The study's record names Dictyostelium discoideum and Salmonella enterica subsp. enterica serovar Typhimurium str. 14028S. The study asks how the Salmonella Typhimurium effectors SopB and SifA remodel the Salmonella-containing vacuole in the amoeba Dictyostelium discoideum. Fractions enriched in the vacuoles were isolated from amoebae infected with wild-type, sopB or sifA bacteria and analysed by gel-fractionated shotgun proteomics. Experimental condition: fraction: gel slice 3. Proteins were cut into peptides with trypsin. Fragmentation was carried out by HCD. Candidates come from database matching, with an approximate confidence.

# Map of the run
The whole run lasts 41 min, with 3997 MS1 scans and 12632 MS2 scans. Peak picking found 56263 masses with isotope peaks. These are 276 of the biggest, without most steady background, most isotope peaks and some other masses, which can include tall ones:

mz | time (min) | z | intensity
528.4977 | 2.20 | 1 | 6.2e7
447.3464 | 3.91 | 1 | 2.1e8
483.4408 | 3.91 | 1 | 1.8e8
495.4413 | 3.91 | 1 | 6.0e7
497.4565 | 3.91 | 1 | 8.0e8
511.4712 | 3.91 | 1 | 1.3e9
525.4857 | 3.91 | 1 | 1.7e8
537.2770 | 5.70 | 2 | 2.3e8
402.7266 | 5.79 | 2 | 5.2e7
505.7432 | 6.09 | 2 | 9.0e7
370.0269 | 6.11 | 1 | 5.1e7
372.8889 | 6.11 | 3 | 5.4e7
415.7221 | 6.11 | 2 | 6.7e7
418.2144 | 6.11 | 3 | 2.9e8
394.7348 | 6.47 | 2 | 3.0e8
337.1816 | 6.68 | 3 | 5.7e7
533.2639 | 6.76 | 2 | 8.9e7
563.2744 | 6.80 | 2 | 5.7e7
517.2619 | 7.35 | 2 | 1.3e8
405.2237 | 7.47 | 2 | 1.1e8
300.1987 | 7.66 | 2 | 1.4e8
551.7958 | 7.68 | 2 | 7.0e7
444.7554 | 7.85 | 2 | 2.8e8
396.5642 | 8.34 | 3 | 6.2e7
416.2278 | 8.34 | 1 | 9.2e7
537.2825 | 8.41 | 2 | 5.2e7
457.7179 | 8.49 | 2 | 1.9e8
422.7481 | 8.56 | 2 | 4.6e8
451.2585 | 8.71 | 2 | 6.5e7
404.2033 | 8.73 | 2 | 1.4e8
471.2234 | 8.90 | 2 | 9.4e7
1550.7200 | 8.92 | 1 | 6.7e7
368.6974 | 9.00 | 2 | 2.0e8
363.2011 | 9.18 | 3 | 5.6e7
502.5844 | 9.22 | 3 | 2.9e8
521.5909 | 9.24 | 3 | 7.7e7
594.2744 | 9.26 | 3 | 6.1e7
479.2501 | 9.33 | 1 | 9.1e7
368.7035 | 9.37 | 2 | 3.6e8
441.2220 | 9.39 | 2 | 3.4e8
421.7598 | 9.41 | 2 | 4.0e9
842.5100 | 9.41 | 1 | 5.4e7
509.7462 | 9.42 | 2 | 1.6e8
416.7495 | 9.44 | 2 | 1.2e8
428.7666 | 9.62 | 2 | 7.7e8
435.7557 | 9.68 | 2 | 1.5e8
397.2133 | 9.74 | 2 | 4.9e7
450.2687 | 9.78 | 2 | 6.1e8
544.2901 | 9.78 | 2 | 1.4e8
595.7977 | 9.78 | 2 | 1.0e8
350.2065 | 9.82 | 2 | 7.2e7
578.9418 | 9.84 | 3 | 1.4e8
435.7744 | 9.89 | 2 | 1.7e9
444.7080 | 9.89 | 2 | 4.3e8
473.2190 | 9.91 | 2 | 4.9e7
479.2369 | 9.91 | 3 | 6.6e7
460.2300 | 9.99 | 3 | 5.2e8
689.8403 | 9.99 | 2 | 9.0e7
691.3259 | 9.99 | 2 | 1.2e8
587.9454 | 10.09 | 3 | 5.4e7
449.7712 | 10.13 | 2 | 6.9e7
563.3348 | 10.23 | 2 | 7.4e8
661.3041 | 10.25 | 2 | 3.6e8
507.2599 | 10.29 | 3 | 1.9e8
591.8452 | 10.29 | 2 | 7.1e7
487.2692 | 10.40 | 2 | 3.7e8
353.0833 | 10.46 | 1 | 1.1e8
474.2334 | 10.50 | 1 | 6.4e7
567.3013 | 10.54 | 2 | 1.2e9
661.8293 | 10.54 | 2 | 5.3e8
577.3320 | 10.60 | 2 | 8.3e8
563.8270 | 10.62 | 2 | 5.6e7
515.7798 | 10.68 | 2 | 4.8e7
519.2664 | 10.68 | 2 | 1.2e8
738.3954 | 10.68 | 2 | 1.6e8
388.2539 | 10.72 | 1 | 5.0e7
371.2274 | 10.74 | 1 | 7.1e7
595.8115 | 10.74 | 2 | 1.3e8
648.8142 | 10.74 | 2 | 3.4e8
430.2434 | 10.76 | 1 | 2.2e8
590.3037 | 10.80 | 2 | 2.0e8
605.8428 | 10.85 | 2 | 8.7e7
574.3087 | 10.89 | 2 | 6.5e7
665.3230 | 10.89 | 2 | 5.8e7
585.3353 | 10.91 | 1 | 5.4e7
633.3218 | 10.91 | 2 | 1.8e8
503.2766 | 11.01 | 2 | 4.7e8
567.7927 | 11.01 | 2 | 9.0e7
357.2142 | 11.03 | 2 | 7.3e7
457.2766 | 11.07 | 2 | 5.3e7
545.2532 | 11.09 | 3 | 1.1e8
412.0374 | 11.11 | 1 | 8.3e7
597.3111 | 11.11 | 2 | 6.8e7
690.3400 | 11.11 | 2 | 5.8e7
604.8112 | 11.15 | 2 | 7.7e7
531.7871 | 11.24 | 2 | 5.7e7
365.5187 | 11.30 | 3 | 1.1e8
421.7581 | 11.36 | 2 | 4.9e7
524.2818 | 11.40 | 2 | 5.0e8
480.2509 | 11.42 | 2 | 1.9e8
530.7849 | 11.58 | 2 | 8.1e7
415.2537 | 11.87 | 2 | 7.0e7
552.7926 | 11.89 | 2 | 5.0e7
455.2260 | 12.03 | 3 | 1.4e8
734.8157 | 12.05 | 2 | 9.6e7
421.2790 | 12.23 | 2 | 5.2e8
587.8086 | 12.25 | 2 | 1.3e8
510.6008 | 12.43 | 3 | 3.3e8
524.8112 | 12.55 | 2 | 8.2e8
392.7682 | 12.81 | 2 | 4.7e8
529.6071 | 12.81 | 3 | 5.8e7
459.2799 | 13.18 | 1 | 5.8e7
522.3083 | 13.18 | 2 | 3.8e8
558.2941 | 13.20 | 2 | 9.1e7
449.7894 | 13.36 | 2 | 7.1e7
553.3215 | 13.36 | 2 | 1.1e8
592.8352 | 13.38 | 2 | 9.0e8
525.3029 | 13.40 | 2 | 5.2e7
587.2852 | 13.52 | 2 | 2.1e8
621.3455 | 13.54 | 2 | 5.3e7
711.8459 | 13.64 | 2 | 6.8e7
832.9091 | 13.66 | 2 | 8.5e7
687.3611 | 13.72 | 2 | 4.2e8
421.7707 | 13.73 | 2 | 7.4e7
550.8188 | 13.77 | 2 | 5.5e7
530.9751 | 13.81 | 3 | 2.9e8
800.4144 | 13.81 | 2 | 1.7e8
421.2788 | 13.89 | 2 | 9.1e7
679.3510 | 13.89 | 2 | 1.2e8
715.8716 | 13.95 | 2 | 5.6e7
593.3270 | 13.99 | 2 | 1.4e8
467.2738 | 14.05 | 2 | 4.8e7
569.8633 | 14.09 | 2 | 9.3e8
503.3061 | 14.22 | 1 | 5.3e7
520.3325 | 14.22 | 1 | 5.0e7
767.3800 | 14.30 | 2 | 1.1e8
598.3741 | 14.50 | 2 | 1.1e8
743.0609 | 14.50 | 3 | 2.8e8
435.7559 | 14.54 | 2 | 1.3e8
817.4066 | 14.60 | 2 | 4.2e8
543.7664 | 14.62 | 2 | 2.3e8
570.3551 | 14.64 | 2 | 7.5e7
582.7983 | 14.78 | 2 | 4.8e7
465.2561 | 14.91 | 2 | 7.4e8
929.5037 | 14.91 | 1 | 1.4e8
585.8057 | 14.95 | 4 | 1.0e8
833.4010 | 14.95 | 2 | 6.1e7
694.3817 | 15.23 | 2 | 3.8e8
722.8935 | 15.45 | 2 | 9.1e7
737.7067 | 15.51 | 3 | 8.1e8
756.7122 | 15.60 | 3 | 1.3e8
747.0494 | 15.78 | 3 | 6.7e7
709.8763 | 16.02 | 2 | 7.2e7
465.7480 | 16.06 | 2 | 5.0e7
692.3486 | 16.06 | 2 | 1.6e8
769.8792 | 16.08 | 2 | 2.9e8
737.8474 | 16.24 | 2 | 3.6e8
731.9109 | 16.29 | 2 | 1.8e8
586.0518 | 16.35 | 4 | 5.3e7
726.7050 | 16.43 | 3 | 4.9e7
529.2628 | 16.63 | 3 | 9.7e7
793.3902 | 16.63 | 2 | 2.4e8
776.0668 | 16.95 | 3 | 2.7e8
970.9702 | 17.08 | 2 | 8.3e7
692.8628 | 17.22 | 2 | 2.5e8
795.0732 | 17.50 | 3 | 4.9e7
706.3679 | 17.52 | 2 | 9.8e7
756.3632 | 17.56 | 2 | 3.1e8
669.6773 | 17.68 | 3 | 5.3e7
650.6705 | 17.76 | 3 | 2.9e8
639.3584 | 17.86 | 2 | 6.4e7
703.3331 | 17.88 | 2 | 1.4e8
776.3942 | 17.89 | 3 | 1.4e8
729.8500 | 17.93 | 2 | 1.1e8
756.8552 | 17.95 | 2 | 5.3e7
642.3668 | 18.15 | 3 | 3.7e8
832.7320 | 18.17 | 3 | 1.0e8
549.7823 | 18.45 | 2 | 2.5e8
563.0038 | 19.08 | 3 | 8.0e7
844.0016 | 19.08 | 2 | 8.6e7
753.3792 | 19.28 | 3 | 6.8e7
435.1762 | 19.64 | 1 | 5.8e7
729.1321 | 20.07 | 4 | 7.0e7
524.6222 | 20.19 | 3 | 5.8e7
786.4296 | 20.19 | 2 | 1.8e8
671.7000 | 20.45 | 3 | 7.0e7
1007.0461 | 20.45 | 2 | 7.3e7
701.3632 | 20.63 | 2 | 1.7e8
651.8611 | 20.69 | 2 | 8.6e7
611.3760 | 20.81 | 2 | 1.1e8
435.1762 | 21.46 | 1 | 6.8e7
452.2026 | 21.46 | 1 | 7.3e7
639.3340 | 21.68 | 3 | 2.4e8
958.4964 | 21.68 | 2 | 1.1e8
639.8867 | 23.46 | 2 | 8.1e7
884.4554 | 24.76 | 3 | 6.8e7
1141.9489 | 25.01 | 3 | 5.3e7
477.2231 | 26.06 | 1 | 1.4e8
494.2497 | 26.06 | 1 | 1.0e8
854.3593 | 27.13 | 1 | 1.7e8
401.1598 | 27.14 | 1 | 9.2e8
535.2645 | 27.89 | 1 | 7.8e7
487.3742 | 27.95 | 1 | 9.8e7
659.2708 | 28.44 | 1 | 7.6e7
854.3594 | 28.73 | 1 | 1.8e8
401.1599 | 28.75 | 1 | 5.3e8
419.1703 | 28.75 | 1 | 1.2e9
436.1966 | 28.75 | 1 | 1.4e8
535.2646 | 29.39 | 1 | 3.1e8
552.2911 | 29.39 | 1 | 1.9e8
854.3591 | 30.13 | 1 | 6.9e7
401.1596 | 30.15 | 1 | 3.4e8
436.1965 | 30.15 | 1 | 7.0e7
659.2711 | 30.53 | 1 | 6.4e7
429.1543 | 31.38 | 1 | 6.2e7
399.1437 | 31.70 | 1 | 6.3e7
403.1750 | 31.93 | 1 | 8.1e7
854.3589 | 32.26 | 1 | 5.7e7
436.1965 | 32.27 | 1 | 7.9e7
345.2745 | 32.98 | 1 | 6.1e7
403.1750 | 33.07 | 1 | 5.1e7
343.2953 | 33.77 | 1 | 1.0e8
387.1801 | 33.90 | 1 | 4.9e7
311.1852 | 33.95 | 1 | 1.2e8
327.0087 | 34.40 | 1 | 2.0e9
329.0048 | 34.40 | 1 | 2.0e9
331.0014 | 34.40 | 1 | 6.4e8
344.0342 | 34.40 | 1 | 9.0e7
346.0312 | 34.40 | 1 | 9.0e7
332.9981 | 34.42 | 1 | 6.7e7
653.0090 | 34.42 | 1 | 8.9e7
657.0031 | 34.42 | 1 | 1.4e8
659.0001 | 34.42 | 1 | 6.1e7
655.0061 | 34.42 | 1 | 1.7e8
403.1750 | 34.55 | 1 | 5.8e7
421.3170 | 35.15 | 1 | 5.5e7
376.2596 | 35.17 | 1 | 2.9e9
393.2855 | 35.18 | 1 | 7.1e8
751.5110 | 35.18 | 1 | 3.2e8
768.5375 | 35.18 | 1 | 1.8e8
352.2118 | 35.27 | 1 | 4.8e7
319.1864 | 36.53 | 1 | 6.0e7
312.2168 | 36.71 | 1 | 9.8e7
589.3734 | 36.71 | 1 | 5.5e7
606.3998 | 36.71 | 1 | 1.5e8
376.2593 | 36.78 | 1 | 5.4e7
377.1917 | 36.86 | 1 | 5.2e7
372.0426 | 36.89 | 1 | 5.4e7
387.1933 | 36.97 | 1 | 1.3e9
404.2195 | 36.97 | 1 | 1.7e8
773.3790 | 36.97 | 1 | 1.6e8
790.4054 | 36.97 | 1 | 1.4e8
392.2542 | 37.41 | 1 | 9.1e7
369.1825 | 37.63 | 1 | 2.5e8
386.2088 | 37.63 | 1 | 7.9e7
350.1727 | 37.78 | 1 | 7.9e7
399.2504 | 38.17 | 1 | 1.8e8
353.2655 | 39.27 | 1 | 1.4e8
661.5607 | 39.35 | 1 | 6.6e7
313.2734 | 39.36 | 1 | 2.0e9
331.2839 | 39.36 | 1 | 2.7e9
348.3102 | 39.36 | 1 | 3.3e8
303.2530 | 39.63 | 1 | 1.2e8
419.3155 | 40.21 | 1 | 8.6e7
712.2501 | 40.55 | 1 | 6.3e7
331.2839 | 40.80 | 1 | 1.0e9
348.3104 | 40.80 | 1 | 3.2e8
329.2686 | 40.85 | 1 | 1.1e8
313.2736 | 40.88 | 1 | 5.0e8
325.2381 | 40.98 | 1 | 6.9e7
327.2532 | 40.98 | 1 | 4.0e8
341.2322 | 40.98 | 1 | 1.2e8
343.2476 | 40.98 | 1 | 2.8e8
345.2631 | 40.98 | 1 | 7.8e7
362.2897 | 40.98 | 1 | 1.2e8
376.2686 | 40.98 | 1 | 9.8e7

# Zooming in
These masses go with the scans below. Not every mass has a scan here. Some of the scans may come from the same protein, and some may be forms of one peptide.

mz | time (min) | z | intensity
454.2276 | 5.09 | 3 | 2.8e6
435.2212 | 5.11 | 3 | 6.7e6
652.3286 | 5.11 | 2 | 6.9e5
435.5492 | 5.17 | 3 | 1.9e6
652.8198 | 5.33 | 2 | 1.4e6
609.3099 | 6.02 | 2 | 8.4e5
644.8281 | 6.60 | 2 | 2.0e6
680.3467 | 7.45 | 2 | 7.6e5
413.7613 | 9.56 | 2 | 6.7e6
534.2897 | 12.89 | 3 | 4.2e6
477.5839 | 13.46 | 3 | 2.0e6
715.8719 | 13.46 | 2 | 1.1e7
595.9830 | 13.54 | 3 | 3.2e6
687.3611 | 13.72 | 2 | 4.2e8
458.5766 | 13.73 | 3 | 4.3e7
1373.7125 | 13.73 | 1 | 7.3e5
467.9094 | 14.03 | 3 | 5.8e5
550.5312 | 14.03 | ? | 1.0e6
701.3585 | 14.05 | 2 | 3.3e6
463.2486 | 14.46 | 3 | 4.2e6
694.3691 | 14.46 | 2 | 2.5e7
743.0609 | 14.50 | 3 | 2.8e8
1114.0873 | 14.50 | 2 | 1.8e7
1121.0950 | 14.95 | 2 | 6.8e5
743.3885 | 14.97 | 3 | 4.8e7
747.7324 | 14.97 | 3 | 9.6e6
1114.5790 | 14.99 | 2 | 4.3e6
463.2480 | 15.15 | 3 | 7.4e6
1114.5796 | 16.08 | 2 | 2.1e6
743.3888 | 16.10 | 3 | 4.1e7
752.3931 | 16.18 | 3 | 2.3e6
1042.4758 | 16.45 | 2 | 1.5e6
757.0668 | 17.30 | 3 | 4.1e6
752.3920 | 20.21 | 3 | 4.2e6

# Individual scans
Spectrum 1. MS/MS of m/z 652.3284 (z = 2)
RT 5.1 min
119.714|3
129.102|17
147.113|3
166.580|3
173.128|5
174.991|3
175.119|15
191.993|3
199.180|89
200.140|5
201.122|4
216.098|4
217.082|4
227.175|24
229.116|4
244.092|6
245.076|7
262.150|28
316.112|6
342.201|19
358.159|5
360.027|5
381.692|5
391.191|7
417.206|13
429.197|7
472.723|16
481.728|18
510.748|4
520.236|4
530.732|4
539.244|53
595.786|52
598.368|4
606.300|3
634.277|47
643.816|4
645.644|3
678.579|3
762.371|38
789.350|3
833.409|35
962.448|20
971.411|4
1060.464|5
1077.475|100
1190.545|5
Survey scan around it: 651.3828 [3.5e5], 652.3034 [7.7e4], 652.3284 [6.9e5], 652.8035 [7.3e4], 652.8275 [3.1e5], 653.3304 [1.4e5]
Assignment: IIDEAKNEESR
Certainty: 0.99
Source protein: Major vault protein beta (mvpB, P54659)
Peak labels:
1077.475,y9
199.180,a2
539.244,y9 2+
595.786,y10 2+
634.277,y5
762.371,y6
833.409,y7
262.150,y2
227.175,b2
962.448,y8
342.201,b3
481.728,y8 2+
472.723,y8-H2O 2+
175.119,y1
417.206,y7 2+
391.191,y3
429.197,int(IDEA)
245.076,int(DE)
316.112,int(DEA)
244.092,int(NE)
1190.545,y10
1060.464,y9-NH3
200.140,int(AK)
358.159,int(IDE)
381.692,y6 2+
216.098,int(NE-CO)
229.116,int(ID)
643.816,precursor-NH3 2+
201.122,int(ID-CO)
520.236,y4
217.082,int(ES)
530.732,y9-NH3 2+

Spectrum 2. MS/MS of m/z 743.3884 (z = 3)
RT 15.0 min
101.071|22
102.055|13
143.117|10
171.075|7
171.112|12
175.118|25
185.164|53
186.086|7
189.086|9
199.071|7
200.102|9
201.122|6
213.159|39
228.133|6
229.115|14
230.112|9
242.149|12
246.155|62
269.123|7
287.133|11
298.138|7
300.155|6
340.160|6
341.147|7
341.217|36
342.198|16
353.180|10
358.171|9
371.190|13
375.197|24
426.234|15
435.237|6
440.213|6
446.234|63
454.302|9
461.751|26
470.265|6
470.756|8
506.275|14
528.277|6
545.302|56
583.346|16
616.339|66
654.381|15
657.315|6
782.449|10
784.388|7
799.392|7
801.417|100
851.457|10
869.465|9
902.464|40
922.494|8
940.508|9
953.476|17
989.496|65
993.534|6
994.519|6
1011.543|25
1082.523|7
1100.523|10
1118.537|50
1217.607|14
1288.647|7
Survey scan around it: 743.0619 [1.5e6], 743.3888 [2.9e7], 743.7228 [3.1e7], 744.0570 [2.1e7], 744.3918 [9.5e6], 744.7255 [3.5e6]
Assignment: LVQLQ(+0.98)AQSAAVESTGQAVAEAR
Certainty: 0.95
Source protein: Major vault protein beta (mvpB, P54659)
Peak labels:
801.417,y8
616.339,y6
989.496,y10
446.234,y4
246.155,y2
545.302,y5
185.164,a2
1118.537,y11
902.464,y9
213.159,b2
341.217,b3
1011.543,b10
175.118,y1
375.197,y3
101.071,imm Q
583.346,b5
654.381,b6
1217.607,y12
229.115,int(VE)
371.190,int(QLQ(+0.98))
102.055,imm E
242.149,int(QL)
171.112,int(AV)
287.133,int(AQS)
143.117,int(AV-CO)
851.457,b8-H2O
1100.523,y11-H2O
454.302,b4
869.465,b8
200.102,int(AQ)
230.112,int(SAA)
940.508,b9
189.086,int(ST)
358.171,y3-NH3
922.494,b9-H2O
171.075,int(ST-H2O)
186.086,int(GQ)
784.388,y8-NH3
1288.647,y13
269.123,int(AQS-H2O)
201.122,int(VE-CO)
994.519,b10-NH3
528.277,y5-NH3
228.133,int(VQ)
300.155,int(AVE)
993.534,b10-H2O

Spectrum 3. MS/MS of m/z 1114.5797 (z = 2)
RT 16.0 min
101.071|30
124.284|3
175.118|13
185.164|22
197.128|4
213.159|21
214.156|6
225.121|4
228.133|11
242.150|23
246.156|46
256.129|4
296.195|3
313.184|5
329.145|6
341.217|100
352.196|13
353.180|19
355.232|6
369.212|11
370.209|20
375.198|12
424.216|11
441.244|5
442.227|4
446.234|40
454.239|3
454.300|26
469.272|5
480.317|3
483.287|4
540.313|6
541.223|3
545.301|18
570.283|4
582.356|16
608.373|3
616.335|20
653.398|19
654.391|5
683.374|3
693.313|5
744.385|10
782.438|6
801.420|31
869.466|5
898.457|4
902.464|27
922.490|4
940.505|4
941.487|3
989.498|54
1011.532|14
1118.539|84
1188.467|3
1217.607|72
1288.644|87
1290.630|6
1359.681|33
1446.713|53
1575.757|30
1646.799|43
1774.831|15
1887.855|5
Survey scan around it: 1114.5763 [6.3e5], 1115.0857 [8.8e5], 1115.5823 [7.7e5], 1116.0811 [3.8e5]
Same neutral mass as scan 2, in a different charge state. A modification may sit on another residue here, which would move the fragments between the two sites. Recurring here: scan 2's y5, y6, y8, y9, y10, y11, y12 and y13.
Assignment: LVQLQAQ(+0.98)SAAVESTGQAVAEAR
Certainty: 0.99
Source protein: Major vault protein beta (mvpB, P54659)
Peak labels:
341.217,b3
1288.644,y13
1118.539,y11
1217.607,y12
989.498,y10
1446.713,y15
246.156,y2
1646.799,y17
446.234,y4
1359.681,y14
801.420,y8
1575.757,y16
101.071,imm Q
902.464,y9
454.300,b4
242.150,int(QL)
185.164,a2
213.159,b2
370.209,int(QLQ)
616.335,y6
653.398,b6
545.301,y5
582.356,b5
175.118,y1
375.198,y3
228.133,int(VQ)
214.156,int(QL-CO)
329.145,int(QAQ(+0.98))
782.438,b7
441.244,int(QLQA)
313.184,int(LQA)
869.466,b8
469.272,int(VQLQ)
940.505,b9
442.227,int(LQAQ(+0.98))
922.490,b9-H2O

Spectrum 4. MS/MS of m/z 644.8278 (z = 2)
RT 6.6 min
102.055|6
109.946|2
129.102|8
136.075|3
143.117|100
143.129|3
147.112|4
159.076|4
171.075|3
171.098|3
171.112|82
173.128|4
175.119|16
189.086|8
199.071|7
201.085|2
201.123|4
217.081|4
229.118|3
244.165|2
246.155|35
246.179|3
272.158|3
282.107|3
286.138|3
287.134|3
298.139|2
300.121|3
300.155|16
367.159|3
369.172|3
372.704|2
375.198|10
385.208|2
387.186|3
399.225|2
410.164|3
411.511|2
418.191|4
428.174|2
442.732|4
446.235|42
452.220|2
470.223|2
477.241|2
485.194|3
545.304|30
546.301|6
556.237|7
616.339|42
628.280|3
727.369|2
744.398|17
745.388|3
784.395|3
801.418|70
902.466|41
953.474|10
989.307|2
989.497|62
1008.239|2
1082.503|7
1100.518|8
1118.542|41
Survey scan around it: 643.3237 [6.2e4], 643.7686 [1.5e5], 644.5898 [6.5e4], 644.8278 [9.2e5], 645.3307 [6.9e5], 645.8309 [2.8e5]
Compared with scan 2, this peptide measures about 939.50 Da lighter. Shared peaks include that scan's y3, y4, y5, y6, y8, y9, y10 and y11.
Assignment: AVESTGQAVAEAR
Certainty: 0.99
Source protein: Major vault protein beta (mvpB, P54659)
Peak labels:
143.117,a2
171.112,b2
801.418,y8
989.497,y10
446.235,y4
616.339,y6
902.466,y9
1118.542,y11
246.155,y2
545.304,y5
744.398,y7
175.119,y1
300.155,b3
375.198,y3
189.086,int(ST)
199.071,int(ES-H2O)
102.055,imm E
442.732,y9-H2O 2+
201.123,int(VE-CO)
217.081,int(ES)
159.076,int(TG)
229.118,int(VE)
272.158,a3
387.186,b4
287.134,int(TGQ)
369.172,b4-H2O
171.075,int(ST-H2O)
784.395,y8-NH3
727.369,y7-NH3
470.223,b5-H2O
201.085,int(AE)
372.704,y7 2+

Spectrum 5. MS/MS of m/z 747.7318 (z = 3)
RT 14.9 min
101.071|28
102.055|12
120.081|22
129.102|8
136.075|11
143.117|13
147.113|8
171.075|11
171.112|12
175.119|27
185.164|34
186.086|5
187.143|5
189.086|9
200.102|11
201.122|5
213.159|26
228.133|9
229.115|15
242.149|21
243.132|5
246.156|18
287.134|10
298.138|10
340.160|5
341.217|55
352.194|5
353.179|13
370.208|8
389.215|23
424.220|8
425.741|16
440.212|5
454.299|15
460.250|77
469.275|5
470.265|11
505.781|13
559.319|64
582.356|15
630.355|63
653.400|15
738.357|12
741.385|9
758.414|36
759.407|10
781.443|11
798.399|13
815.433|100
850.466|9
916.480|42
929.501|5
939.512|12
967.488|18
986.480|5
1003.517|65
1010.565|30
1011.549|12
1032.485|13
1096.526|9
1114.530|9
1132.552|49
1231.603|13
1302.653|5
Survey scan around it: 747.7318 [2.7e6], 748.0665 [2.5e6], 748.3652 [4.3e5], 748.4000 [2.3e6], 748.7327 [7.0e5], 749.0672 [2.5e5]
Against scan 3, this peptide measures about 13.03 Da heavier. Shared peaks include that scan's b2, b3, b4, b5, b6, y1 and y2.
Assignment: LVQLQAQSAAVESTGQAVAE(+14.02)AR
Certainty: 0.90
Source protein: Major vault protein beta (mvpB, P54659)
Peak labels:
815.433,y8
460.250,y4
1003.517,y10
559.319,y5
630.355,y6
341.217,b3
1132.552,y11
916.480,y9
758.414,y7
185.164,a2
1010.565,b10
101.071,imm Q
175.119,y1
213.159,b2
389.215,y3
242.149,int(QL)
246.156,y2
229.115,int(VE)
653.400,b6
454.299,b4
582.356,b5
798.399,y8-NH3
1231.603,y12
143.117,int(AV-CO)
171.112,int(AV)
102.055,imm E
939.512,b9
781.443,b7
200.102,int(QA)
171.075,int(ST-H2O)
287.134,int(AQS)
189.086,int(ST)
1114.530,y11-H2O
228.133,int(VQ)
741.385,y7-NH3
850.466,b8-H2O
370.208,int(QLQ)
186.086,int(GQ)
1302.653,y13
986.480,y10-NH3
469.275,int(VQLQ)
201.122,int(VE-CO)

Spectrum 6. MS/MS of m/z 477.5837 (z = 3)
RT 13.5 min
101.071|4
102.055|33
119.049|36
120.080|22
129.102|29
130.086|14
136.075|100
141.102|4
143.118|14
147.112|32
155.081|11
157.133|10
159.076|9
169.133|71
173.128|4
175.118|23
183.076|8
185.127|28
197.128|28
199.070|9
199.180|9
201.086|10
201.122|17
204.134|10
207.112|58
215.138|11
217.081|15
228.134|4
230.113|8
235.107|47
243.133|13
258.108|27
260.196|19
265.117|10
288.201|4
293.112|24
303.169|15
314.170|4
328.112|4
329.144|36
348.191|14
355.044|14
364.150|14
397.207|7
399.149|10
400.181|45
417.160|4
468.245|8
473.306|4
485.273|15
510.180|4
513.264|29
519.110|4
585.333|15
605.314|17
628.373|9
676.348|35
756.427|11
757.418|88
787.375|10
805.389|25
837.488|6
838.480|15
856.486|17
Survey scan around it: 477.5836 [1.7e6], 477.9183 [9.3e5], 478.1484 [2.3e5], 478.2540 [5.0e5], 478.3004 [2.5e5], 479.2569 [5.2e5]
Assignment: (+57.02)-AEAAIIEAESEIK
Certainty: 0.70
Source protein: Major vault protein beta (mvpB, P54659), if the peptide is right
Peak labels:
400.181,b4
329.144,b3
676.348,y6
102.055,imm E
147.112,y1
129.102,y1-H2O
513.264,b5
258.108,b2
805.389,y7
260.196,y2
605.314,y5
485.273,a5
130.086,y1-NH3
787.375,y7-H2O
230.113,a2
101.071,a1
417.160,int(EAES)
314.170,int(IEA)

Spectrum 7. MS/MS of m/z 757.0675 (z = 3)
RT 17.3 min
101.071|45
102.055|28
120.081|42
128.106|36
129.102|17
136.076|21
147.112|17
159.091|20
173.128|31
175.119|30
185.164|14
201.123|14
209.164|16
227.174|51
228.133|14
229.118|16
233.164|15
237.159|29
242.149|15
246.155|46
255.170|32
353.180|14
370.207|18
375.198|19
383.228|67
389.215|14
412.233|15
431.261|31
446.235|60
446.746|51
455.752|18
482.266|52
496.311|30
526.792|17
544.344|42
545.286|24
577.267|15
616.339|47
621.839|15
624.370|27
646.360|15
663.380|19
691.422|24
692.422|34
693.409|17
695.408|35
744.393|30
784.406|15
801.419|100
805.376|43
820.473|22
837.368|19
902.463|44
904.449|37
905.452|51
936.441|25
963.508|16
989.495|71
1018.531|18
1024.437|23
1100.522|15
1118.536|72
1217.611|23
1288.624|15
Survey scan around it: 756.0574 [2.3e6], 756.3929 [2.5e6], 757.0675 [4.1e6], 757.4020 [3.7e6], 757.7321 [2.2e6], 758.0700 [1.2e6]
Relative to scan 3, this peptide measures about 41.04 Da heavier. The peaks in common include scan 3's y3, y4, y6, y8, y9, y10, y11 and y12.
Assignment: (+42.01)-LVQLQAQSAAVESTGQAVAEAR
Certainty: 0.75
Source protein: Major vault protein beta (mvpB, P54659), if the peptide is right
Peak labels:
801.419,y8
1118.536,y11
989.495,y10
383.228,b3
446.235,y4
227.174,a2
616.339,y6
246.155,y2
101.071,imm Q
902.463,y9
128.106,a1
695.408,b6
255.170,b2
175.119,y1
496.311,b4
744.393,y7
237.159,b2-H2O
102.055,imm E
624.370,b5
1217.611,y12
375.198,y3
370.207,int(QLQ)
229.118,int(VE)
242.149,int(QL)
1100.522,y11-H2O
228.133,int(VQ)
201.123,int(VE-CO)

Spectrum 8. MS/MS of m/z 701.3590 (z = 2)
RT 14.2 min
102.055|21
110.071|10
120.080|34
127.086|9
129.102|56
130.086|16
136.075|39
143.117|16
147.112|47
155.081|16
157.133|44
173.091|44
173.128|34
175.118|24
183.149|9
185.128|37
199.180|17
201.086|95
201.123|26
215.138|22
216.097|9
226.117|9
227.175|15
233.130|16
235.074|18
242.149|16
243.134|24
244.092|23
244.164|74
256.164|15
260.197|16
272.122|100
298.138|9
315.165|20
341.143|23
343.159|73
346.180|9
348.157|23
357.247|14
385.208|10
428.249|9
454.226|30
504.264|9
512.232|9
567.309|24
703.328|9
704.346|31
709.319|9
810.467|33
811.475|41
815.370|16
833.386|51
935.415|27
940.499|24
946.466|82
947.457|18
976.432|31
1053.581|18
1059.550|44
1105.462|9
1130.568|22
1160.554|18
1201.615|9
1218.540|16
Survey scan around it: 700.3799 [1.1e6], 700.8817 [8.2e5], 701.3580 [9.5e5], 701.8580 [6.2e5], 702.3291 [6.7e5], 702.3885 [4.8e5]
Assignment: AEAAIIEAES(+27.99)EIK
Certainty: 0.90
Source protein: Major vault protein beta (mvpB, P54659)
Peak labels:
272.122,b3
201.086,b2
946.466,y8
343.159,b4
129.102,y1-H2O
833.386,y7
147.112,y1
1059.550,y9
173.091,a2
704.346,y6
102.055,imm E
315.165,a4
130.086,y1-NH3
815.370,y7-H2O
260.197,y2
256.164,int(AAI)
385.208,int(EAAI)
504.264,y4
1201.615,y11

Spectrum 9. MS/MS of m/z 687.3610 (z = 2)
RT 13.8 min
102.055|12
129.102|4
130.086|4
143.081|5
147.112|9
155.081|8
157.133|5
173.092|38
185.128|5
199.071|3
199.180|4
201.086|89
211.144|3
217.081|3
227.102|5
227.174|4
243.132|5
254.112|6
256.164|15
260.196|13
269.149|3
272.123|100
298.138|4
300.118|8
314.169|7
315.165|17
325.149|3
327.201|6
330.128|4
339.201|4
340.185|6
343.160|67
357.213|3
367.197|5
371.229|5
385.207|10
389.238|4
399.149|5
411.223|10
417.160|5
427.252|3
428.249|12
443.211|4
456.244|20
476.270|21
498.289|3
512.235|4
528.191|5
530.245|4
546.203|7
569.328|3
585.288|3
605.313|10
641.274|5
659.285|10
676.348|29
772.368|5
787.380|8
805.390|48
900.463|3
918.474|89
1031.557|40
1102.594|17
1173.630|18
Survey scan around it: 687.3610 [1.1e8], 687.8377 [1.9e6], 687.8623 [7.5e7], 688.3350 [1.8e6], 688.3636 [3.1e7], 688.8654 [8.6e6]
Compared with scan 8, this peptide measures about 28.00 Da lighter. The peaks in common include scan 8's b2, b3, b4, y1 and y2. Shifted by that mass: scan 8's y4 to 476.270, y6 to 676.348, y7 to 805.390, y8 to 918.474, y9 to 1031.557.
Assignment: AEAAIIEAESEIK
Certainty: 0.99
Source protein: Major vault protein beta (mvpB, P54659)
Peak labels:
272.123,b3
918.474,y8
201.086,b2
343.160,b4
805.390,y7
1031.557,y9
173.092,a2
676.348,y6
476.270,y4
456.244,b5
1173.630,y11
315.165,a4
1102.594,y10
256.164,int(AAI)
260.196,y2
428.249,a5
102.055,imm E
385.207,int(EAAI)
605.313,y5
147.112,y1
787.380,y7-H2O
314.169,int(IEA)
254.112,b3-H2O
417.160,int(EAES)
157.133,int(AI-CO)
243.132,int(IE)
185.128,int(AI)
143.081,int(AA)
371.229,y3-H2O
199.180,int(II-CO)
443.211,int(IEAE)
129.102,y1-H2O
330.128,int(EAE)
130.086,y1-NH3
389.238,y3
227.174,int(II)
217.081,int(ES)
569.328,b6
325.149,b4-H2O
900.463,y8-H2O
199.071,int(ES-H2O)
427.252,int(AIIE)

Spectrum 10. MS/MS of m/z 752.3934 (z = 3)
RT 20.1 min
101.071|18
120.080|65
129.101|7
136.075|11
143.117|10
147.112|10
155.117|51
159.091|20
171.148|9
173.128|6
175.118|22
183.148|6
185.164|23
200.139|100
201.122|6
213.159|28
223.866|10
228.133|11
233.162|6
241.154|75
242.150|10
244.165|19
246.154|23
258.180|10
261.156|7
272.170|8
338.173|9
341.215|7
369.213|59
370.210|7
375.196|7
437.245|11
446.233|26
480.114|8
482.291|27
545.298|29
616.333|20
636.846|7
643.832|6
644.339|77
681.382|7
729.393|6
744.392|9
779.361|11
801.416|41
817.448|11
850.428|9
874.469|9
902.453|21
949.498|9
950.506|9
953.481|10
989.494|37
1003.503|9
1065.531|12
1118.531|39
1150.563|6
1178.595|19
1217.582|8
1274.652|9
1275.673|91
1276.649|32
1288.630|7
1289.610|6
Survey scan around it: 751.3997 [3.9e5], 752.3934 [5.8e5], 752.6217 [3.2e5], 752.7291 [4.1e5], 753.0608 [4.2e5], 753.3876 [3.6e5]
Relative to scan 3, the neutral mass is about 27.01 Da heavier. Recurring here: scan 3's y5, y6, y8, y9, y10, y11, y12 and y13.
Assignment: (+27.99)-LVQLQAQSAAVESTGQAVAEAR
Certainty: 0.85
Source protein: Major vault protein beta (mvpB, P54659)
Peak labels:
241.154,b2
369.213,b3
801.416,y8
1118.531,y11
989.494,y10
545.298,y5
213.159,a2
482.291,b4
446.233,y4
246.154,y2
175.118,y1
902.453,y9
616.333,y6
101.071,imm Q
779.361,y16-NH3 2+
744.392,y7
950.506,b9-H2O isotope
949.498,b9-H2O
1217.582,y12
1288.630,y13
341.215,a3
375.196,y3
681.382,b6

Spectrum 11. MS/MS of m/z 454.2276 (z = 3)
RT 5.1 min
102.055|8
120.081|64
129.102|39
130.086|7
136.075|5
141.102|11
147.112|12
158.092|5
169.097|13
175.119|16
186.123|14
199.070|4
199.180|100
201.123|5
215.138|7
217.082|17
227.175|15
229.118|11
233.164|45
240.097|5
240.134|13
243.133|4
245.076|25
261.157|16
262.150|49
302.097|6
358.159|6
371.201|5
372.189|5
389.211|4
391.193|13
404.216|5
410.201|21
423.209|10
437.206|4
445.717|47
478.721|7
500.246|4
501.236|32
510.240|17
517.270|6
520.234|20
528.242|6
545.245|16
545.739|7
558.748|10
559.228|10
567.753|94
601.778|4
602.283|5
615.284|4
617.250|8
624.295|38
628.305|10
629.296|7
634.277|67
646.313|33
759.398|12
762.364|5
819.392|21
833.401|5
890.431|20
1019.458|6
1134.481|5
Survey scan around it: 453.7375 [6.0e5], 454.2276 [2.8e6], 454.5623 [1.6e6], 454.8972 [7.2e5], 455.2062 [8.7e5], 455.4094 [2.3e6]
Against scan 1, the neutral mass is about 57.02 Da heavier. Shared peaks include scan 1's b2, y1, y2, y3, y4 and y5. Shifted by that mass, divided by the ion's charge: scan 1's y6 to 819.392, y6 2+ to 410.201, y7 to 890.431, y7 2+ to 445.717, y8 2+ to 510.240.
Assignment: IIDEAK(+57.02)NEESR
Certainty: 0.90
Source protein: Major vault protein beta (mvpB, P54659)
Peak labels:
199.180,a2
567.753,y9 2+
634.277,y5
262.150,y2
445.717,y7 2+
624.295,y10 2+
501.236,y8-H2O 2+
245.076,int(DE)
819.392,y6
410.201,y6 2+
520.234,y4
890.431,y7
510.240,y8 2+
217.082,int(ES)
175.119,y1
227.175,b2
391.193,y3
229.118,int(ID)
558.748,y9-H2O 2+
617.250,y5-NH3
102.055,imm E
358.159,int(IDE)
201.123,int(ID-CO)
371.201,int(AK(+57.02)N)
158.092,y1-NH3
437.206,y7-NH3 2+
500.246,int(EAK(+57.02)N)
199.070,int(ES-H2O)
615.284,y10-H2O 2+

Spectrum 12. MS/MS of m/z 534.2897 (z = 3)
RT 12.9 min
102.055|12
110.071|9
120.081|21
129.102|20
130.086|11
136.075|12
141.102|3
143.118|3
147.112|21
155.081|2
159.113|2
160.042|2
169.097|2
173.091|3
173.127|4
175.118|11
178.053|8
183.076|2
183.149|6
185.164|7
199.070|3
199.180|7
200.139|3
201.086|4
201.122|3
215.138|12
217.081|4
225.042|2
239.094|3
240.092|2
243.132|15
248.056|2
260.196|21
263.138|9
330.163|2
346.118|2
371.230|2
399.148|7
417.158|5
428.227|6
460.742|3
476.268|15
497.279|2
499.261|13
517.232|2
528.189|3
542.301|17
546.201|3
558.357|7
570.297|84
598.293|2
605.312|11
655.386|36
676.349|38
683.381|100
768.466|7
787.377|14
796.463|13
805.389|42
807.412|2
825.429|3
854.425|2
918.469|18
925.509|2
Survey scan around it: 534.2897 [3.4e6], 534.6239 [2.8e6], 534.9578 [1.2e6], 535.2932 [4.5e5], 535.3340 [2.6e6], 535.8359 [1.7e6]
Relative to scan 9, the neutral mass is about 227.14 Da heavier. Recurring here: scan 9's y1, y2, y4, y5, y6, y7 and y8. Shifted by that mass: scan 9's b2 to 428.227 (b4 here), b3 to 499.261 (b5 here), b4 to 570.297 (b6 here), b5 to 683.381 (b7 here), b6 to 796.463 (b8 here).
Assignment: ARAEAAIIEAESEIK
Certainty: 0.99
Source protein: Major vault protein beta (mvpB, P54659)
Peak labels:
683.381,b7
570.297,b6
805.389,y7
676.349,y6
655.386,a7
260.196,y2
147.112,y1
129.102,y1-H2O
918.469,y8
542.301,a6
243.132,int(IE)
476.268,y4
787.377,y7-H2O
796.463,b8
499.261,b5
215.138,int(IE-CO)
102.055,imm E
130.086,y1-NH3
605.312,y5
768.466,a8
428.227,b4
417.158,int(EAES)
201.086,int(AE)
217.081,int(ES)
199.070,int(ES-H2O)
173.091,int(AE-CO)
183.076,int(AE-H2O)
371.230,y3-H2O
598.293,b12-NH3 2+
330.163,y6-NH3 2+
925.509,b9

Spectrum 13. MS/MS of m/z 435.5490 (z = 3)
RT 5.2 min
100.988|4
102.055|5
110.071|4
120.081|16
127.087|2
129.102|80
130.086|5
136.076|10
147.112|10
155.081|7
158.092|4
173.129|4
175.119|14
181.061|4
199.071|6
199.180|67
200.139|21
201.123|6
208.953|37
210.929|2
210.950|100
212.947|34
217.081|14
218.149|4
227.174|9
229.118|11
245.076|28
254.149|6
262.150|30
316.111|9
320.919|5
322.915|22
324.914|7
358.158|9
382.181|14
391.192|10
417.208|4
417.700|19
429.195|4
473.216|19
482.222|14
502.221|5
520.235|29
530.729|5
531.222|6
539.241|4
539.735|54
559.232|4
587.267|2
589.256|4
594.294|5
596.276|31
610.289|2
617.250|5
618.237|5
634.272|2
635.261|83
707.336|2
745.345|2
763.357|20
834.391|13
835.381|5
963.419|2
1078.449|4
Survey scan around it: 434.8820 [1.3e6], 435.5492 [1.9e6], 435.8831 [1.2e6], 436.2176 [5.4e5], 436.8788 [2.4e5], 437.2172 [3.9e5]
Against scan 1, the neutral mass is about 0.98 Da heavier. Shared peaks include that scan's b2, y1, y2, y3 and y4. Shifted by that mass, divided by the ion's charge: that scan's y5 to 635.261, y6 to 763.357, y6 2+ to 382.181, y7 to 834.391, y7 2+ to 417.700.
Assignment: IIDEAKN(+0.98)EESR
Certainty: 0.99
Source protein: Major vault protein beta (mvpB, P54659)
Peak labels:
635.261,y5
199.180,a2
539.735,y9 2+
596.276,y10 2+
262.150,y2
520.235,y4
245.076,int(DE)
200.139,int(AK)
763.357,y6
473.216,y8-H2O 2+
417.700,y7 2+
382.181,y6 2+
217.081,int(ES)
175.119,y1
482.222,y8 2+
834.391,y7
229.118,int(ID)
391.192,y3
227.174,b2
316.111,int(DEA)
358.158,int(IDE)
531.222,y9-NH3 2+
201.123,int(ID-CO)
199.071,int(ES-H2O)
530.729,y9-H2O 2+
617.250,y5-H2O
618.237,y5-NH3
502.221,y4-H2O
102.055,imm E
158.092,y1-NH3
429.195,int(IDEA)
587.267,y10-H2O 2+
745.345,y6-H2O

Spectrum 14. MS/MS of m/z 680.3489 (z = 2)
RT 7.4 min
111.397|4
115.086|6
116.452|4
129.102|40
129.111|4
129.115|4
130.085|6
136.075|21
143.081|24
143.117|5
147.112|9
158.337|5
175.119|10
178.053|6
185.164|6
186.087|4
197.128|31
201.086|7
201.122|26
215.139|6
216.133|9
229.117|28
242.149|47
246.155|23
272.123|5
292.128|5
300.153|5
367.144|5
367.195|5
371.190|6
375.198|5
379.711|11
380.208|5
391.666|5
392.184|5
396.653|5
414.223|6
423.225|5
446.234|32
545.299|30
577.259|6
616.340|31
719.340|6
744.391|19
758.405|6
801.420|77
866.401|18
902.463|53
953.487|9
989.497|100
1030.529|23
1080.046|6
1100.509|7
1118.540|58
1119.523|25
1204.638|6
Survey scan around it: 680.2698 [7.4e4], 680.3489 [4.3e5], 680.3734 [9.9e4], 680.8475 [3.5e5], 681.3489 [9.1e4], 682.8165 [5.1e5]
Against scan 4, the neutral mass is about 71.04 Da heavier. Shared peaks include scan 4's y4, y5, y6, y7, y8, y9, y10 and y11. Shifted by that mass: scan 4's b2 to 242.149 (b3 here), b3 to 371.190 (b4 here).
Assignment: AAVESTGQAVAEAR
Certainty: 0.99
Source protein: Major vault protein beta (mvpB, P54659)
Peak labels:
989.497,y10
801.420,y8
1118.540,y11
902.463,y9
242.149,b3
446.234,y4
616.340,y6
545.299,y5
229.117,int(VE)
201.122,int(VE-CO)
143.081,b2
246.155,y2
744.391,y7
175.119,y1
201.086,int(AE)
371.190,b4
115.086,a2
300.153,int(AVE)
272.123,int(AEA)
375.198,y3
186.087,int(GQ)
129.115,imm R

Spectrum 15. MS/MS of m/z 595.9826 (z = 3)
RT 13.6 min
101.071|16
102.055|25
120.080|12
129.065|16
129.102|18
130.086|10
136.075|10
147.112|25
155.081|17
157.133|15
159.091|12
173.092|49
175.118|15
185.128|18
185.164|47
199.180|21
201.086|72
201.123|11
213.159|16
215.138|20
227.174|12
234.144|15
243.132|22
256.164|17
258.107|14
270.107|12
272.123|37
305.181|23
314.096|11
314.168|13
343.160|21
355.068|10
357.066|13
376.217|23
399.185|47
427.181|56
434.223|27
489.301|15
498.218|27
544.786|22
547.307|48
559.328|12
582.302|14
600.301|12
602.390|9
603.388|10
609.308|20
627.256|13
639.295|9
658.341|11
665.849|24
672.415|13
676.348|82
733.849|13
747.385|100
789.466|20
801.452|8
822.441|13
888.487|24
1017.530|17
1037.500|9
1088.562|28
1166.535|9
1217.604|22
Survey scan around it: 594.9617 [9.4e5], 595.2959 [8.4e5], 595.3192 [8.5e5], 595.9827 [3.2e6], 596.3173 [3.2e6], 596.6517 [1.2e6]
Against scan 9, this peptide measures about 412.22 Da heavier. Recurring here: scan 9's b2, b3 and b4. Moved by the same mass: scan 9's y1 to 559.328 (y4 here), y2 to 672.415 (y5 here), y3 to 801.452 (y6 here), y4 to 888.487 (y7 here), y5 to 1017.530 (y8 here).
Assignment: AEAAIIEAESEIK(+57.02)QAR
Certainty: 0.70
Source protein: Major vault protein beta (mvpB, P54659), if the peptide is right
Peak labels:
201.086,b2
173.092,a2
272.123,b3
1088.562,y9
102.055,imm E
888.487,y7
665.849,y11 2+
1217.604,y10
544.786,y9 2+
343.160,b4
609.308,y10 2+
1017.530,y8
256.164,int(AAI)
101.071,imm Q
175.118,y1
314.168,int(IEA)
672.415,y5
559.328,y4
600.301,y10-H2O 2+
801.452,y6

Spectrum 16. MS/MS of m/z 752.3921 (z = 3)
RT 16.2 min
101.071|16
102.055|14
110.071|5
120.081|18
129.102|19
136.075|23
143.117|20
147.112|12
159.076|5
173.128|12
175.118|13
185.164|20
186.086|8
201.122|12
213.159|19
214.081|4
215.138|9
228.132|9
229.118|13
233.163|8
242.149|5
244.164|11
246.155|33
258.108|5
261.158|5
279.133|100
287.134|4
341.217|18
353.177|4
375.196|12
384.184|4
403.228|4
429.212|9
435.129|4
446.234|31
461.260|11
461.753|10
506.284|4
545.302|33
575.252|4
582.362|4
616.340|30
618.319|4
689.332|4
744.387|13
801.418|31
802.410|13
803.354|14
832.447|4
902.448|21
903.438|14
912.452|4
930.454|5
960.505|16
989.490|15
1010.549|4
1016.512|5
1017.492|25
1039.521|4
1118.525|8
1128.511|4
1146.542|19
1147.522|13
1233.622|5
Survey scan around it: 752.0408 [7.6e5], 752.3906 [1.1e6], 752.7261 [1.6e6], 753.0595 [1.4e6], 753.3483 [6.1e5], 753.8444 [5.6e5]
Same precursor as scan 10, but 4 min earlier. A modification may sit on another residue here, which would move the fragments between the two sites. Recurring here: that scan's y1, y2, y3, y4, y5, y6 and y8.
Assignment: LVQLQAQSAAVEST(+27.99)GQAVAEAR
Certainty: 0.85
Source protein: Major vault protein beta (mvpB, P54659)
Peak labels:
545.302,y5
246.155,y2
446.234,y4
801.418,y8
616.340,y6
1017.492,y10
185.164,a2
1146.542,y11
213.159,b2
341.217,b3
101.071,imm Q
102.055,imm E
175.118,y1
375.196,y3
429.212,y4-NH3
242.149,int(AAV)
930.454,y9
912.452,y9-H2O
582.362,b5
287.134,int(AQS)
1010.549,b10

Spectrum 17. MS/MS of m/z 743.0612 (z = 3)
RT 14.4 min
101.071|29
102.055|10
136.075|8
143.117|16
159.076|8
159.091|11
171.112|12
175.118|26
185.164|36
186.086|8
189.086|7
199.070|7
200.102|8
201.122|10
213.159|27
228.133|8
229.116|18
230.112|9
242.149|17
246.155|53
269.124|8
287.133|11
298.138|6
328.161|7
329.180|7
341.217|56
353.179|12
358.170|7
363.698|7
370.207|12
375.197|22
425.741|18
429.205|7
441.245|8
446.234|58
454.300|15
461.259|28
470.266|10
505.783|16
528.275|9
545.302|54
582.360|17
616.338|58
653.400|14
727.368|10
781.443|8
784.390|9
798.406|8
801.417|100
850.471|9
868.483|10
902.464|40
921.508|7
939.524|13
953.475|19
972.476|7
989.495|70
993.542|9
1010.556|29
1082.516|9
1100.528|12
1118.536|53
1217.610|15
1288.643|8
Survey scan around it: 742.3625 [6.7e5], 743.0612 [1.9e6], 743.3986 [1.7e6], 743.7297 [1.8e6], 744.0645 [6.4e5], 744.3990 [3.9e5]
Relative to scan 2, this peptide measures about 0.98 Da lighter. Shared peaks include scan 2's y5, y6, y8, y9, y10, y11, y12 and y13. Moved by the same mass: that scan's b5 to 582.360, b6 to 653.400, b8 to 868.483, b9 to 939.524, b10 to 1010.556.
Assignment: LVQLQAQSAAVESTGQAVAEAR
Certainty: 0.99
Source protein: Major vault protein beta (mvpB, P54659)
Peak labels:
801.417,y8
989.495,y10
616.338,y6
446.234,y4
341.217,b3
545.302,y5
246.155,y2
1118.536,y11
902.464,y9
185.164,a2
101.071,imm Q
1010.556,b10
213.159,b2
175.118,y1
375.197,y3
229.116,int(VE)
582.360,b5
242.149,int(QL)
143.117,int(AV-CO)
454.300,b4
1217.610,y12
653.400,b6
939.524,b9
171.112,int(AV)
1100.528,y11-H2O
370.207,int(QLQ)
287.133,int(AQS)
868.483,b8
201.122,int(VE-CO)
102.055,imm E
727.368,y7-NH3
850.471,b8-H2O
528.275,y5-NH3
784.390,y8-NH3
230.112,int(SAA)
1288.643,y13
228.133,int(VQ)
186.086,int(GQ)
200.102,int(QA)
441.245,int(QLQA)
159.076,int(SA)
269.124,int(AQS-H2O)
921.508,b9-H2O
358.170,y3-NH3
972.476,y10-NH3
363.698,y7-H2O 2+
189.086,int(ST)
329.180,int(SAAV)
328.161,int(QAQ)
429.205,y4-NH3

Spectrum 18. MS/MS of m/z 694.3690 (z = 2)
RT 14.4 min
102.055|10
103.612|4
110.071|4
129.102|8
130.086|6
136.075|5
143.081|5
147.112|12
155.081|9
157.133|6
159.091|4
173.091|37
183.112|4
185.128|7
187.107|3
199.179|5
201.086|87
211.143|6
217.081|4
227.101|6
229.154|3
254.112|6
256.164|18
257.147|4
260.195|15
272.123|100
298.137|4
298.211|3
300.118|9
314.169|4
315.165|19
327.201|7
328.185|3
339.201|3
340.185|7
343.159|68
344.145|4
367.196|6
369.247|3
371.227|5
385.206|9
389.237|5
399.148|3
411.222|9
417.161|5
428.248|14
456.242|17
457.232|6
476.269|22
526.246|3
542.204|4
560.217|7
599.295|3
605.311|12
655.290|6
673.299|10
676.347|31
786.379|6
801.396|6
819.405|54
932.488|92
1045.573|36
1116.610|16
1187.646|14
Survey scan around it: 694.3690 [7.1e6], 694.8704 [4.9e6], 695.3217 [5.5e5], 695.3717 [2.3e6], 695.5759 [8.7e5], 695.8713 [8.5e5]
Relative to scan 9, the neutral mass is about 14.02 Da heavier. The peaks in common include that scan's b4, b5, y1, y2, y3, y4, y5 and y6. Shifted by that mass: scan 9's y7 to 819.405, y8 to 932.488, y9 to 1045.573, y10 to 1116.610, y11 to 1187.646.
Assignment: AEAAIIE(+14.02)AESEIK
Certainty: 0.90
Source protein: Major vault protein beta (mvpB, P54659)
Peak labels:
272.123,b3
932.488,y8
201.086,b2
343.159,b4
819.405,y7
173.091,a2
1045.573,y9
676.347,y6
476.269,y4
315.165,a4
256.164,int(AAI)
456.242,b5
1116.610,y10
260.195,y2
1187.646,y11
428.248,a5
147.112,y1
605.311,y5
102.055,imm E
385.206,int(EAAI)
129.102,y1-H2O
185.128,int(AI)
130.086,y1-NH3
801.396,y7-H2O
157.133,int(AI-CO)
254.112,b3-H2O
143.081,int(AA)
371.227,y3-H2O
417.161,int(AESE)
389.237,y3
257.147,int(IE(+14.02))
344.145,int(E(+14.02)AE)
217.081,int(ES)
369.247,int(AAII)
229.154,int(IE(+14.02)-CO)
298.211,int(AII)
328.185,int(IE(+14.02)A)

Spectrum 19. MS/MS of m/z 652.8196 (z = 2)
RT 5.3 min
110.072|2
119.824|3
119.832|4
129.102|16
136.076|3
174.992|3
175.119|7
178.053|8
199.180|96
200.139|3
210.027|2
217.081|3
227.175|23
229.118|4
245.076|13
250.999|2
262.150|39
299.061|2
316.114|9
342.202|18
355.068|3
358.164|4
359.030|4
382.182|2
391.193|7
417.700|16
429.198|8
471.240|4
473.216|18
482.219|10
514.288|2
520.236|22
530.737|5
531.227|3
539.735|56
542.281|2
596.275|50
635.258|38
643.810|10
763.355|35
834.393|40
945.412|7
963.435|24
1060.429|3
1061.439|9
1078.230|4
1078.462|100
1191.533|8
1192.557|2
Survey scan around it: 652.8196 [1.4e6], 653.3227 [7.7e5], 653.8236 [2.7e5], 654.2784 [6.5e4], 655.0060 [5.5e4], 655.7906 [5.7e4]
Same neutral mass as scan 13, in a different charge state and at about the same time. Recurring here: scan 13's y5, y6, y6 2+, y7, y7 2+, y8 2+, y9 2+ and y10 2+.
Assignment: IIDEAKN(+0.98)EESR
Certainty: 0.99
Source protein: Major vault protein beta (mvpB, P54659)
Peak labels:
1078.462,y9
199.180,a2
539.735,y9 2+
596.275,y10 2+
834.393,y7
262.150,y2
635.258,y5
763.355,y6
963.435,y8
227.175,b2
520.236,y4
342.202,b3
473.216,y8-H2O 2+
417.700,y7 2+
245.076,int(DE)
482.219,y8 2+
643.810,precursor-H2O 2+
1061.439,y9-NH3
316.114,int(DEA)
429.198,int(IDEA)
175.119,y1
391.193,y3
471.240,b4
229.118,int(ID)
531.227,y9-NH3 2+
200.139,int(AK)
217.081,int(ES)
514.288,a5
542.281,b5
382.182,y6 2+

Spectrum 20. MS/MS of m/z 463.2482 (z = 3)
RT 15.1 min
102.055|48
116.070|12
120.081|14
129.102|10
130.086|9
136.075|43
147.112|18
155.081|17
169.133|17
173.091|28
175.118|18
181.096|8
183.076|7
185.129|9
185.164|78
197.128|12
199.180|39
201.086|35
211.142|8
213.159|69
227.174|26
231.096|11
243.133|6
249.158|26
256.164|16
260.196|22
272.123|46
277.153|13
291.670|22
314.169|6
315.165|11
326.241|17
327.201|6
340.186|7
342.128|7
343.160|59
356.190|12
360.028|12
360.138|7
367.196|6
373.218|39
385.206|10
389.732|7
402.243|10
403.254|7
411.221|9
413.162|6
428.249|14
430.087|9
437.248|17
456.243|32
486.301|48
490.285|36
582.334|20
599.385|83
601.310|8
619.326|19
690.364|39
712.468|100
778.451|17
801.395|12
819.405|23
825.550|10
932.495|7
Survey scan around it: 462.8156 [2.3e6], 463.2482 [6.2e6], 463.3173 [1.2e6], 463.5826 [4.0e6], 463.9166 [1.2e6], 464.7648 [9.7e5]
The same neutral mass as scan 18, in a different charge state. A modification may sit on another residue here, which would move the fragments between the two sites. Recurring here: that scan's b2, b3, b4, b5, y1, y2, y7 and y8.
Assignment: AEAAIIEAESE(+14.02)IK
Certainty: 0.90
Source protein: Major vault protein beta (mvpB, P54659)
Peak labels:
343.160,b4
102.055,imm E
272.123,b3
690.364,y6
490.285,y4
201.086,b2
456.243,b5
173.091,a2
819.405,y7
260.196,y2
619.326,y5
147.112,y1
256.164,int(AAI)
428.249,a5
801.395,y7-H2O
315.165,a4
129.102,y1-H2O
385.206,int(EAAI)
130.086,y1-NH3
601.310,y5-H2O
342.128,int(ESE(+14.02)-H2O)
403.254,y3
360.138,int(ESE(+14.02))
183.076,b2-H2O
932.495,y8
314.169,int(IEA)

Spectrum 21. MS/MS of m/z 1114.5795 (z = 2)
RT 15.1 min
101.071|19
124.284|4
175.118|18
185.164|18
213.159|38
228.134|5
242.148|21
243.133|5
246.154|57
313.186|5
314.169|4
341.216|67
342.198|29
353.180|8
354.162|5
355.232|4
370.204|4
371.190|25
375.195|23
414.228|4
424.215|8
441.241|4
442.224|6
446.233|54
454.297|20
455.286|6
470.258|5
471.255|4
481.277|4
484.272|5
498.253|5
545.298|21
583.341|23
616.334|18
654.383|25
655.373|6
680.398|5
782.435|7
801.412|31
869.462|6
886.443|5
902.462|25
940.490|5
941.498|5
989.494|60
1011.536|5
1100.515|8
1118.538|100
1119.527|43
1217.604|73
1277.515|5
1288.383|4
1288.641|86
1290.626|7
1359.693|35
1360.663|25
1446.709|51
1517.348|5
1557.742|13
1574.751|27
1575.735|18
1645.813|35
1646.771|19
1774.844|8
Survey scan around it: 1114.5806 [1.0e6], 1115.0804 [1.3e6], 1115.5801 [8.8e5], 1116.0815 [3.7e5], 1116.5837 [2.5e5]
The same precursor as scan 3. A modification may sit on another residue here, which would move the fragments between the two sites. Shared peaks include that scan's y6, y8, y9, y10, y11, y12, y13 and y15.
Assignment: LVQLQ(+0.98)AQSAAVESTGQAVAEAR
Certainty: 0.95
Source protein: Major vault protein beta (mvpB, P54659)
Peak labels:
1118.538,y11
1288.641,y13
1217.604,y12
341.216,b3
989.494,y10
246.154,y2
446.233,y4
1446.709,y15
213.159,b2
1645.813,y17
801.412,y8
1574.751,y16
371.190,int(QLQ(+0.98))
654.383,b6
902.462,y9
583.341,b5
375.195,y3
242.148,int(QL)
545.298,y5
454.297,b4
101.071,imm Q
175.118,y1
185.164,a2
616.334,y6
1557.742,y16-NH3
1100.515,y11-H2O
1774.844,y18
782.435,b7
869.462,b8
442.224,int(QLQ(+0.98)A)
470.258,int(VQLQ(+0.98))
243.133,int(LQ(+0.98))
1011.536,b10
228.134,int(VQ)
370.204,int(QAVA)
314.169,int(LQ(+0.98)A)

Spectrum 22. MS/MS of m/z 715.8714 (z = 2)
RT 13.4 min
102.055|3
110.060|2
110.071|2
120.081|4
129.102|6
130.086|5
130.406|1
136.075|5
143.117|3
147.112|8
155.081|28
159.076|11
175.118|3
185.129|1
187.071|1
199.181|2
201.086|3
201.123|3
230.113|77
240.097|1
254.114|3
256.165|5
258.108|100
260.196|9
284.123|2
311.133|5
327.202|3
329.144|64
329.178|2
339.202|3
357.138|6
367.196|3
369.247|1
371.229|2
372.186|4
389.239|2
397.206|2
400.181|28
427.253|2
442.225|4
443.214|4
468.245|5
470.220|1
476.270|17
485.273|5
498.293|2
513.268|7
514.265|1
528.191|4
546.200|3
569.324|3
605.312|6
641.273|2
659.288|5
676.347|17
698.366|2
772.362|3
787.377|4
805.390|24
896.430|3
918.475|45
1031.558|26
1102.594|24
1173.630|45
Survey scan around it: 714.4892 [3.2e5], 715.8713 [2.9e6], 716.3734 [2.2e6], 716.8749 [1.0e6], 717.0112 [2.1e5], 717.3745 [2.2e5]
Assignment: AE(+57.02)AAIIEAESEIK
Certainty: 0.45
Alternative assignments: (+57.02)-AEAAIIEAESEIK [0.25]
Same sequence; the site is what is uncertain.
Source protein: Major vault protein beta (mvpB, P54659), if the peptide is right
Peak labels (best match):
258.108,b2
230.113,a2
329.144,b3
918.475,y8
1173.630,y11
400.181,b4
1031.558,y9
1102.594,y10
805.390,y7
476.270,y4
676.347,y6
260.196,y2
147.112,y1
513.268,b5
129.102,y1-H2O
605.312,y5
256.165,int(AAI)
130.086,y1-NH3
485.273,a5
311.133,b3-H2O
372.186,a4
787.377,y7-H2O
442.225,int(E(+57.02)AAI)
443.214,int(IEAE)
102.055,imm E
201.086,int(EA)
371.229,y3-H2O
389.239,y3
427.253,int(AIIE)
369.247,int(AAII)
240.097,b2-H2O
185.129,int(AI)

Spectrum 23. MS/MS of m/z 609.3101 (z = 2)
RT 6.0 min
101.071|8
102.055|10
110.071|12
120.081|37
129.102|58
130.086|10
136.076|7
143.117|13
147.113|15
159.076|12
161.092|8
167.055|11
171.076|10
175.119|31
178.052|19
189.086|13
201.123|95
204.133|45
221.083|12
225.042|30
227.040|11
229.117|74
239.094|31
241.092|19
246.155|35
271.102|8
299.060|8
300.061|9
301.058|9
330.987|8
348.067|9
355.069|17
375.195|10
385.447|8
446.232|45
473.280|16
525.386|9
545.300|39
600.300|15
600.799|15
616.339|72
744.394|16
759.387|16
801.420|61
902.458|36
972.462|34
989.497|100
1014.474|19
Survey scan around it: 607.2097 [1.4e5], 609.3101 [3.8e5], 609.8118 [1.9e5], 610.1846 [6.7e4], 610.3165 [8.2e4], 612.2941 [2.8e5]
Relative to scan 4, the neutral mass is about 71.04 Da lighter. The peaks in common include scan 4's y3, y4, y5, y6, y7, y8, y9 and y10. Shifted by that mass: scan 4's b3 to 229.117 (b2 here).
Assignment: VESTGQAVAEAR
Certainty: 0.99
Source protein: Major vault protein beta (mvpB, P54659)
Peak labels:
989.497,y10
201.123,a2
229.117,b2
616.339,y6
801.420,y8
446.232,y4
545.300,y5
902.458,y9
246.155,y2
972.462,b10
175.119,y1
744.394,y7
600.799,precursor-NH3 2+
600.300,precursor-H2O 2+
189.086,int(ST)
159.076,int(TG)
102.055,imm E
375.195,y3
171.076,int(ST-H2O)
101.071,imm Q
161.092,int(ST-CO)

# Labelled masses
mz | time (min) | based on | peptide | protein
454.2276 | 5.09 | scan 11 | IIDEAK(+57.02)NEESR | mvpB
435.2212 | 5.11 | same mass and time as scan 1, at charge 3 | IIDEAKNEESR | mvpB
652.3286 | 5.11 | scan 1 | IIDEAKNEESR | mvpB
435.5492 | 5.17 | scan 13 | IIDEAKN(+0.98)EESR | mvpB
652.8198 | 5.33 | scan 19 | IIDEAKN(+0.98)EESR | mvpB
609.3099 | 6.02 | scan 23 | VESTGQAVAEAR | mvpB
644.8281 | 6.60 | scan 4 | AVESTGQAVAEAR | mvpB
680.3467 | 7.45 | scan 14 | AAVESTGQAVAEAR | mvpB
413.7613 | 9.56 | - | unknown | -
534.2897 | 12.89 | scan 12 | ARAEAAIIEAESEIK | mvpB
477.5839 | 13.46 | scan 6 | (+57.02)-AEAAIIEAESEIK (uncertain) | mvpB, if the peptide is right
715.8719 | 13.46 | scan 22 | AE(+57.02)AAIIEAESEIK (only a guess) | mvpB, if the peptide is right
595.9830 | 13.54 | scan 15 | AEAAIIEAESEIK(+57.02)QAR (uncertain) | mvpB, if the peptide is right
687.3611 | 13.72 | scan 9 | AEAAIIEAESEIK | mvpB
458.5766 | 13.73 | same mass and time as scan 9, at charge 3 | AEAAIIEAESEIK | mvpB
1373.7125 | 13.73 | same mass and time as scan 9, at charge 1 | AEAAIIEAESEIK | mvpB
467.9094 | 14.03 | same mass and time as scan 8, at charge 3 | AEAAIIEAES(+27.99)EIK | mvpB
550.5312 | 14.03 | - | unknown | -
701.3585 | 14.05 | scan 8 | AEAAIIEAES(+27.99)EIK | mvpB
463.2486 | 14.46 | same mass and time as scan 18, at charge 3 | AEAAIIE(+14.02)AESEIK | mvpB
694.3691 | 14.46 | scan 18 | AEAAIIE(+14.02)AESEIK | mvpB
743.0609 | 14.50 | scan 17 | LVQLQAQSAAVESTGQAVAEAR | mvpB
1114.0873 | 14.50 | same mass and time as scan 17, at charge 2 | LVQLQAQSAAVESTGQAVAEAR | mvpB
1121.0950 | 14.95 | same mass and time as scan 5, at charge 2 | LVQLQAQSAAVESTGQAVAE(+14.02)AR | mvpB
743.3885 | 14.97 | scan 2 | LVQLQ(+0.98)AQSAAVESTGQAVAEAR | mvpB
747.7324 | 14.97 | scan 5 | LVQLQAQSAAVESTGQAVAE(+14.02)AR | mvpB
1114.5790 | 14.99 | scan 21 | LVQLQ(+0.98)AQSAAVESTGQAVAEAR | mvpB
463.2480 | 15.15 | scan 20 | AEAAIIEAESE(+14.02)IK | mvpB
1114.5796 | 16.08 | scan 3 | LVQLQAQ(+0.98)SAAVESTGQAVAEAR | mvpB
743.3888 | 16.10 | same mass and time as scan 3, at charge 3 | LVQLQAQ(+0.98)SAAVESTGQAVAEAR | mvpB
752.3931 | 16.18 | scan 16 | LVQLQAQSAAVEST(+27.99)GQAVAEAR | mvpB
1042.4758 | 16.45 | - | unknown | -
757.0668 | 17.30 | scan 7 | (+42.01)-LVQLQAQSAAVESTGQAVAEAR (uncertain) | mvpB, if the peptide is right
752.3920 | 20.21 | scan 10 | (+27.99)-LVQLQAQSAAVESTGQAVAEAR | mvpB

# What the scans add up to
- Scans 1, 2, 3, 4, 5, 8, 9, 10, 11, 12, 13, 14, 16, 17, 18, 19, 20, 21 and 23: 7 peptides of Major vault protein beta (mvpB, P54659). These scans cover residues 679-689 and 692-728 of its 846 residues. Scans 6, 7, 15 and 22 may belong here too.